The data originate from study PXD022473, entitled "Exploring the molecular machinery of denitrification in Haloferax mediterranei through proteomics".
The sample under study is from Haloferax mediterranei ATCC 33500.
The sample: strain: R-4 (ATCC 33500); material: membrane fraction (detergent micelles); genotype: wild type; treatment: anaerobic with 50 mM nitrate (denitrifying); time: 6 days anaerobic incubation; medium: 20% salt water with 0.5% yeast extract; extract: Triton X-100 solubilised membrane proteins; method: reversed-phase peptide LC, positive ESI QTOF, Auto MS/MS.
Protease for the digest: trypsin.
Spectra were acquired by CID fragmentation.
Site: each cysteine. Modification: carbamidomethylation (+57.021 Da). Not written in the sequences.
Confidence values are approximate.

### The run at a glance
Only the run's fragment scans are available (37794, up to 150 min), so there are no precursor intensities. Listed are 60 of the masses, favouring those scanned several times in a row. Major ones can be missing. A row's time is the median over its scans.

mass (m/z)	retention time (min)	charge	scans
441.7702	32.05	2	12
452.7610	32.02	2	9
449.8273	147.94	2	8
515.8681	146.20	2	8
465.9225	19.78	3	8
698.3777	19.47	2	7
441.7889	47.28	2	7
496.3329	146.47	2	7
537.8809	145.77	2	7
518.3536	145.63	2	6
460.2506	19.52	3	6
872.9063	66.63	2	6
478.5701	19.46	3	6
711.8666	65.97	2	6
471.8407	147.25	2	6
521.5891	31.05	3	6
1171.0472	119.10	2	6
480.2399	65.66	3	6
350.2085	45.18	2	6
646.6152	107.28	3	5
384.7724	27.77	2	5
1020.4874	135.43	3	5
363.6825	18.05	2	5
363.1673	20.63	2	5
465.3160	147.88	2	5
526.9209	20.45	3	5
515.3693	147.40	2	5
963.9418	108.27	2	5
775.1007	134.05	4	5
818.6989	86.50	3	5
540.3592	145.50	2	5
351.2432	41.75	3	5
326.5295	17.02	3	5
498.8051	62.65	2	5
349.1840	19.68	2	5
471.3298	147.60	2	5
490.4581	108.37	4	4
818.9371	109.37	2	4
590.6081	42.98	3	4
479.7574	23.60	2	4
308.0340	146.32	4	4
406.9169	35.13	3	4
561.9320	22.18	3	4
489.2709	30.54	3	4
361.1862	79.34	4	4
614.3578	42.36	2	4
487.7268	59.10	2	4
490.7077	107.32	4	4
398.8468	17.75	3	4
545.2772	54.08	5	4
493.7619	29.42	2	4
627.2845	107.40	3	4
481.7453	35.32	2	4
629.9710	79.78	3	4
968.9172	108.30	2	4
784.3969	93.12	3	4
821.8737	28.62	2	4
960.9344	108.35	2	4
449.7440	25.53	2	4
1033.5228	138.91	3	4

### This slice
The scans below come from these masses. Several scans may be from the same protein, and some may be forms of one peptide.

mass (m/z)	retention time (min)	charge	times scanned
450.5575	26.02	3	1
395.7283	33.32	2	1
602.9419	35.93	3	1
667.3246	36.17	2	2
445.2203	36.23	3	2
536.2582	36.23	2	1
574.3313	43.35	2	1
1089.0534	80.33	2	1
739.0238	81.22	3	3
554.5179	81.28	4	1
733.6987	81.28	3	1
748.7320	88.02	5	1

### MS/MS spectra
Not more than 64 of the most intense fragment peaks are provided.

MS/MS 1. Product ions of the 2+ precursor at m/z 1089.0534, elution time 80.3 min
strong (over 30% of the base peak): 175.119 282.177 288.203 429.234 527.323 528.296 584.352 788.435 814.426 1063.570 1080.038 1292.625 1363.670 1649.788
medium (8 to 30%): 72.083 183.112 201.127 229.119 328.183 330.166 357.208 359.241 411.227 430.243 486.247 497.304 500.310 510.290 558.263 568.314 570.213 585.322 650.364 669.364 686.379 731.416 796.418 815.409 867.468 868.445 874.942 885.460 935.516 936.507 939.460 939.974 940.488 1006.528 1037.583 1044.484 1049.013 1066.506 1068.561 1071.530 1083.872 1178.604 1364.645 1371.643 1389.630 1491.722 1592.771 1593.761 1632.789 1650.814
Proposed peptides:
#1 VTVEVGTQANDGAFGFGPAAIR [0.99]
From: Halocyanin (hcp5, I3R6L9)
Annotated peaks:
72.083,V immonium
175.119,y1
183.112,b2-18
201.127,b2
229.119,internal VE
282.177,b3-18
288.203,y2
328.183,internal VEV
330.166,internal TVE
359.241,y3
411.227,b4-18
429.234,b4
500.310,a5
510.290,b5-18
527.323,y5
528.296,b5
584.352,y6
585.322,b6
686.379,b7
731.416,y7
788.435,y8
796.418,b8-18
814.426,b8
867.468,b9-18
868.445,b9-17
874.942,y18(2+)
885.460,b9
935.516,y9
939.460,y19(2+)
1006.528,y10
1063.570,y11
1080.038,precursor-18(2+)
1178.604,y12
1292.625,y13
1363.670,y14
1371.643,b14-18
1491.722,y15
1592.771,y16
1593.761,b16
1632.789,b17-18
1649.788,y17

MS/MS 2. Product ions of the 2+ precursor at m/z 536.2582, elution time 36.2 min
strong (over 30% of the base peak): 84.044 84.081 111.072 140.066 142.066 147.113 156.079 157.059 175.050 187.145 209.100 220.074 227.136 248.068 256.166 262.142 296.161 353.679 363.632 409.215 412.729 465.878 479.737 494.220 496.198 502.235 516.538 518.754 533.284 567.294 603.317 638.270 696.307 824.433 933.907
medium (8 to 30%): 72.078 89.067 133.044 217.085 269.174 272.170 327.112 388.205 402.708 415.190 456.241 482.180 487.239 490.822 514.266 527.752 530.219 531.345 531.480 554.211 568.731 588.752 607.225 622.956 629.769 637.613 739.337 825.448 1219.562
Proposed peptides:
#1 CSPHAALGMK [0.45]
#2 none of these [0.55]
From: Halocyanin (hcp5, I3R6L9), if the peptide is right
Annotated peaks:
84.081,K-17 immonium
133.044,a1
147.113,y1
220.074,a2
248.068,b2
327.112,b3-18
412.729,y8(2+)
456.241,y9(2+)
482.180,b4
527.752,precursor-17(2+)
824.433,y8

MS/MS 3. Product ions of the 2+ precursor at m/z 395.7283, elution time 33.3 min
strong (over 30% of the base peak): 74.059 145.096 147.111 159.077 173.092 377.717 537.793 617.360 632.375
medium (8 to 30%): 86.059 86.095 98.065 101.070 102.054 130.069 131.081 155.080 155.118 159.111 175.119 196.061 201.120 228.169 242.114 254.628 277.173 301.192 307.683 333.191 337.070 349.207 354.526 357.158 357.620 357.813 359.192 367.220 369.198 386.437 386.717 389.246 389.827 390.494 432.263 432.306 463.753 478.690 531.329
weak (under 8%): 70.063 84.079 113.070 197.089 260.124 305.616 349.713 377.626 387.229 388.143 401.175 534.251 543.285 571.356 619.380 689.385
Proposed peptides:
#1 GTTVVWK [0.99]
From: Halocyanin (hcp5, I3R6L9)
Annotated peaks:
74.059,T immonium
131.081,a2
147.111,y1
159.077,b2
242.114,b3-18
260.124,b3
307.683,y5-18(2+)
333.191,y2
359.192,b4
367.220,y6(2+)
386.717,precursor-18(2+)
432.263,y3
531.329,y4
632.375,y5

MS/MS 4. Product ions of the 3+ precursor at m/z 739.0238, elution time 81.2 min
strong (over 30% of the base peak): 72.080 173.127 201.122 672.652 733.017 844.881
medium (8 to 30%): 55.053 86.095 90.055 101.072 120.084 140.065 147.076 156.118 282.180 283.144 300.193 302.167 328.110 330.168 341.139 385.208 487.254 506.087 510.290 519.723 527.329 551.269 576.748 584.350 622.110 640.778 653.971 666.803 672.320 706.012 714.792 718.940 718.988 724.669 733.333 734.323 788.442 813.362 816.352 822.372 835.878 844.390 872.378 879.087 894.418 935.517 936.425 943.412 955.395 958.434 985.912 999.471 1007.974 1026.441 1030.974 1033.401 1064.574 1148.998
Proposed peptides:
#1 VTVEVGTQANDGAFGFGPAAIR plus a potassium ion in place of a proton (+37.956 Da), site not determined [0.40]
#2 none of these [0.60]
From: Halocyanin (hcp5, I3R6L9), if the peptide is right
Annotated peaks:
72.080,V immonium
86.095,L/I immonium
101.072,Q immonium
173.127,a2
201.122,b2
282.180,b3-18
300.193,b3
330.168,internal TVE
385.208,internal VEVG
510.290,b5-18
527.329,y5
584.350,y6
672.320,y20(3+)
672.652,y20(3+) 13C
733.017,precursor-18(3+)
788.442,y8
835.878,y17-17(2+)
844.390,y17(2+)
935.517,y9
958.434,y19(2+)
999.471,y20-17(2+)
1007.974,y20(2+)

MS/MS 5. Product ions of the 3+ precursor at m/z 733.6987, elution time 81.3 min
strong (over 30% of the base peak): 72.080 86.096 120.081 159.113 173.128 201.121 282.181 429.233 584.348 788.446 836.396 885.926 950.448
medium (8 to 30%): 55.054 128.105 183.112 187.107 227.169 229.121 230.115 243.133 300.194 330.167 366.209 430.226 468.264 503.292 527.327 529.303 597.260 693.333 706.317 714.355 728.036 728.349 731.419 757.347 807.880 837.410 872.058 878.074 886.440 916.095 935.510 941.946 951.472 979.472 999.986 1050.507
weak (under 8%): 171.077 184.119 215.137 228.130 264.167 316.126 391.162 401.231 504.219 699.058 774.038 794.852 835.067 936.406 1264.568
Compared with scan 1, the neutral mass is about 21.98 Da heavier. The peaks in common include scan 1's b2, b4, y5, y6, y7, y8 and y9. Moved by the same mass, divided by the ion's charge: scan 1's y18(2+) to 885.926, y19(2+) to 950.448.
Proposed peptides:
#1 VTVEVGTQANDGAFGFGPAAIR, carrying a sodium ion in place of a proton (+21.982 Da) at an undetermined site [0.90]
From: Halocyanin (hcp5, I3R6L9)
Annotated peaks:
72.080,V immonium
86.096,L/I immonium
120.081,F immonium
173.128,a2
183.112,b2-18
201.121,b2
230.115,internal TQ
264.167,y5(2+)
282.181,b3-18
300.194,b3
330.167,internal TVE
366.209,y7(2+)
429.233,b4
468.264,y9(2+)
527.327,y5
584.348,y6
693.333,y14(2+)
728.036,precursor-17(3+)
731.419,y7
757.347,y15(2+)
788.446,y8
807.880,y16(2+)
836.396,y17(2+)
885.926,y18(2+)
935.510,y9
941.946,y19-17(2+)
950.448,y19(2+)
999.986,y20(2+)
1050.507,y21(2+)
1264.568,b13

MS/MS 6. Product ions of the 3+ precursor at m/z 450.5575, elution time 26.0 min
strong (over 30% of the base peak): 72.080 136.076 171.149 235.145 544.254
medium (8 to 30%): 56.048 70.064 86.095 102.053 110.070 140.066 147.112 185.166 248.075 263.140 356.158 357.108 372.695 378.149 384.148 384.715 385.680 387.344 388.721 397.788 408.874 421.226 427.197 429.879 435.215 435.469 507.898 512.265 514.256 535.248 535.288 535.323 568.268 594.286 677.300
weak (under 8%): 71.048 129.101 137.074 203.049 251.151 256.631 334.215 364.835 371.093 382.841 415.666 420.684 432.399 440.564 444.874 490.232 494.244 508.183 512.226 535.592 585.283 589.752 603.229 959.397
Proposed peptides:
#1 YVCSPHAALGM(+15.99)K [0.65]
#2 none of these [0.35]
From: Halocyanin (hcp5, I3R6L9), if the peptide is right
Annotated peaks:
70.064,P immonium
72.080,V immonium
86.095,L/I immonium
110.070,H immonium
129.101,y1-18
136.076,Y immonium
147.112,y1
235.145,a2
263.140,b2
444.874,precursor-17(3+)
535.248,y10-18(2+)
535.288,y5
544.254,y10(2+)
585.283,y11-17(2+)

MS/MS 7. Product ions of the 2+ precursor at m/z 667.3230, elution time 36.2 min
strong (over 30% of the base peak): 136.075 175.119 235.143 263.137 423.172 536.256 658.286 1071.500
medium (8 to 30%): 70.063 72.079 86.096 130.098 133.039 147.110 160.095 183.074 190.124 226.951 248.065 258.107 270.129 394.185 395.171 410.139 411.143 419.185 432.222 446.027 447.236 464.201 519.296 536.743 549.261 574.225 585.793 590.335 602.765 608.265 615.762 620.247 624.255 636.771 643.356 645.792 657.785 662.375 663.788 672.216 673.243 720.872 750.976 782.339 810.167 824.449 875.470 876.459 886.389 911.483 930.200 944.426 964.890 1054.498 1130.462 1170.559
Proposed peptides:
#1 YVCSPHAALGMK [0.99]
From: Halocyanin (hcp5, I3R6L9)
Annotated peaks:
70.063,P immonium
72.079,V immonium
86.096,L/I immonium
136.075,Y immonium
235.143,a2
263.137,b2
395.171,a3
423.172,b3
447.236,y9-18(2+)
519.296,y5
536.256,y10(2+)
585.793,y11(2+)
590.335,y6
824.449,y8
886.389,b8
911.483,y9
1054.498,y10-17
1071.500,y10
1170.559,y11

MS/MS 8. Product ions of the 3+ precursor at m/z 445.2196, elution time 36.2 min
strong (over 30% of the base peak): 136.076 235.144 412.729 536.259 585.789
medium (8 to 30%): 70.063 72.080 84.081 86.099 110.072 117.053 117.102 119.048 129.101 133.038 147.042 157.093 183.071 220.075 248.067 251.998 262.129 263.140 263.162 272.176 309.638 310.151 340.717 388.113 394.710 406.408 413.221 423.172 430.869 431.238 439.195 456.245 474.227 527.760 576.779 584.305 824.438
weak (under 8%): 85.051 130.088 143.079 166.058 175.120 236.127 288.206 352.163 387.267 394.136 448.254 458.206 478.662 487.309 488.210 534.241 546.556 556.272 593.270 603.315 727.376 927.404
Same neutral mass as scan 7, at another charge and at about the same time. Recurring here: scan 7's b2, b3, y8, y10(2+) and y11(2+).
Proposed peptides:
#1 YVCSPHAALGMK [0.90]
From: Halocyanin (hcp5, I3R6L9)
Annotated peaks:
70.063,P immonium
72.080,V immonium
84.081,K-17 immonium
86.099,L/I immonium
110.072,H immonium
129.101,y1-18
130.088,y1-17
136.076,Y immonium
235.144,a2
263.140,b2
412.729,y8(2+)
423.172,b3
431.238,y4-17
448.254,y4
456.245,y9(2+)
536.259,y10(2+)
576.779,y11-18(2+)
585.789,y11(2+)
824.438,y8

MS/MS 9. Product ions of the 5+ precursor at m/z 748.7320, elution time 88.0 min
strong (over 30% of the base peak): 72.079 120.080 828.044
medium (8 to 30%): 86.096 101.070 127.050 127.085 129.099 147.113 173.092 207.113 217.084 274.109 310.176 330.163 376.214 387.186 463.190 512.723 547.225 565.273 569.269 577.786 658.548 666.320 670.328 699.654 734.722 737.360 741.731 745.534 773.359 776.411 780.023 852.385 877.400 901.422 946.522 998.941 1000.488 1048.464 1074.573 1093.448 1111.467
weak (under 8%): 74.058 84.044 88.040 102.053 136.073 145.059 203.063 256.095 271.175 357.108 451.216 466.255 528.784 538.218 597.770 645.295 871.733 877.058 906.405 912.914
Proposed peptides:
#1 GGVHDVTADDGSFGSELVGDAGHTFEHTFDSEGVYK [0.90]
From: Halocyanin (hcp5, I3R6L9)
Annotated peaks:
72.079,V immonium
84.044,E-18 immonium
86.096,L/I immonium
88.040,D immonium
120.080,F immonium
136.073,Y immonium
147.113,y1
173.092,internal TA
310.176,y2
330.163,internal SEL
387.186,internal DVTA
512.723,b11(2+)
547.225,b12-18(2+)
565.273,b6
666.320,b7
737.360,b8
780.023,y21(3+)
828.044,y23(3+)
852.385,b9
877.058,y24(3+)
877.400,y15(2+)
912.914,y16(2+)
998.941,y18(2+)
1048.464,y19(2+)
1093.448,b12-18
1111.467,b12

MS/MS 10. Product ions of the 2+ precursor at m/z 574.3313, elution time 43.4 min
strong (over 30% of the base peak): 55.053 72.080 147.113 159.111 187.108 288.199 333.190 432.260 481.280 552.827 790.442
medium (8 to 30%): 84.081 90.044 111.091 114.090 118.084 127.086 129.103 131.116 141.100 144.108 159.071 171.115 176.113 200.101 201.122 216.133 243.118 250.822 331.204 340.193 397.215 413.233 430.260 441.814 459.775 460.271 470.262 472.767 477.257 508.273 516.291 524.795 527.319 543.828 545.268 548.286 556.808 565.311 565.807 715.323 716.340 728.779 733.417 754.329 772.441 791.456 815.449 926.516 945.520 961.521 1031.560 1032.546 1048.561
Against scan 3, the neutral mass is about 357.21 Da heavier. Shared peaks include that scan's y1, y2 and y3.
Proposed peptides:
#1 VSK(+43.01)GTTVVWK [0.90]
From: Halocyanin (hcp5, I3R6L9)
Annotated peaks:
72.080,V immonium
84.081,K-17 immonium
129.103,y1-18
147.113,y1
159.111,a2
187.108,b2
201.122,internal TV
333.190,y2
340.193,b3-18
397.215,b4-18
432.260,y3
472.767,y8-17(2+)
481.280,y8(2+)
524.795,y9(2+)
565.311,precursor-18(2+)
565.807,precursor-17(2+)
733.417,y6
772.441,y7-18
790.442,y7
815.449,b8
1031.560,y9-17
1048.561,y9

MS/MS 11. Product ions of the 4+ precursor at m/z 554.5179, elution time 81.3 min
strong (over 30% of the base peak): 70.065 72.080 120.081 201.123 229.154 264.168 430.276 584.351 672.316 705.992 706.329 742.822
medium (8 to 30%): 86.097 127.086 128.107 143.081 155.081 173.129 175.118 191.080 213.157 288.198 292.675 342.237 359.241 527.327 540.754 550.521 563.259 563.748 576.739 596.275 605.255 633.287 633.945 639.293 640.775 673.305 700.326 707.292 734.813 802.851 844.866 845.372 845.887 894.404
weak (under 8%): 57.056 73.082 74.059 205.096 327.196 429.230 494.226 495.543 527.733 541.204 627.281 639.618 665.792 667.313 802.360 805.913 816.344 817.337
Proposed peptides:
#1 VTVEVGTQANDGAFGFGPAAIR and a calcium ion in place of two protons (+37.947 Da), position not fixed by the fragments [0.40]
#2 none of these [0.60]
From: Halocyanin (hcp5, I3R6L9), if the peptide is right
Annotated peaks:
70.065,P immonium
72.080,V immonium
73.082,V immonium 13C
74.059,T immonium
86.097,L/I immonium
120.081,F immonium
127.086,internal GP-28
143.081,internal AA
155.081,internal GP
173.129,a2
175.118,y1
201.123,b2
205.096,internal FG
264.168,y5(2+)
288.198,y2
292.675,y6(2+)
359.241,y3
429.230,b4
430.276,y4
527.327,y5
584.351,y6
665.792,y13(2+)

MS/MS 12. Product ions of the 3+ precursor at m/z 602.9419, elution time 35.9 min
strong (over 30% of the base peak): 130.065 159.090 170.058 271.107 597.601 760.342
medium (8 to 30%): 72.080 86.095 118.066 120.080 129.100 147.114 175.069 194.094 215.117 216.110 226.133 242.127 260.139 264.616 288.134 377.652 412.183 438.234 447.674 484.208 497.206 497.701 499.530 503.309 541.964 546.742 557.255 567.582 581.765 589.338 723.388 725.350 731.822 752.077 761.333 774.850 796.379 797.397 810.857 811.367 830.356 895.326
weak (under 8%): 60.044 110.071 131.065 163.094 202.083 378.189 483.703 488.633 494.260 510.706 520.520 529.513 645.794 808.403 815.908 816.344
Proposed peptides:
#1 WTGN(+0.98)GGSHNVAATDGSFK [0.75]
#2 WTGNGGSHN(+0.98)VAATDGSFK [0.15]
The peaks do not settle the modification site.
From: Halocyanin (hcp5, I3R6L9)
Annotated peaks for the first candidate:
60.044,S immonium
72.080,V immonium
110.071,H immonium
120.080,F immonium
147.114,y1
159.090,W immonium
202.083,internal GGS
260.139,a2
288.134,b2
438.234,y4
447.674,b9-18(2+)
497.206,b10-18(2+)
497.701,b10-17(2+)
725.350,y7
731.822,y15(2+)
760.342,y16(2+)
796.379,y8
810.857,y17(2+)
895.326,b9-17

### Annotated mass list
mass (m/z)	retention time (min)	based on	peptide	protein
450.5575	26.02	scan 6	YVCSPHAALGM(+15.99)K (uncertain)	hcp5, if the peptide is right
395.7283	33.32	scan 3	GTTVVWK	hcp5
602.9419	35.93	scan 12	WTGN(+0.98)GGSHNVAATDGSFK (site uncertain)	hcp5
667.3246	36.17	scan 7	YVCSPHAALGMK	hcp5
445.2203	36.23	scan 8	YVCSPHAALGMK	hcp5
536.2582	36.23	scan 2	CSPHAALGMK (only a guess)	hcp5, if the peptide is right
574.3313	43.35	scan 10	VSK(+43.01)GTTVVWK	hcp5
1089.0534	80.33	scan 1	VTVEVGTQANDGAFGFGPAAIR	hcp5
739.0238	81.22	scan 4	VTVEVGTQANDGAFGFGPAAIR, carrying a potassium ion in place of a proton (+37.956 Da) at an undetermined site (only a guess)	hcp5, if the peptide is right
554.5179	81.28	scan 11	VTVEVGTQANDGAFGFGPAAIR + a calcium ion in place of two protons (+37.947 Da) (site open) (only a guess)	hcp5, if the peptide is right
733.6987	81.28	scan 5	VTVEVGTQANDGAFGFGPAAIR with a sodium ion in place of a proton (+21.982 Da) (unlocalised)	hcp5
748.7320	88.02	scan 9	GGVHDVTADDGSFGSELVGDAGHTFEHTFDSEGVYK	hcp5

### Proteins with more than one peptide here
- Scans 1, 3, 5, 7, 8, 9, 10 and 12: 6 peptides of Halocyanin (hcp5, I3R6L9). These scans cover residues 104-151 and 214-263 of its 366 residues. Scans 2, 4, 6 and 11 may belong here too.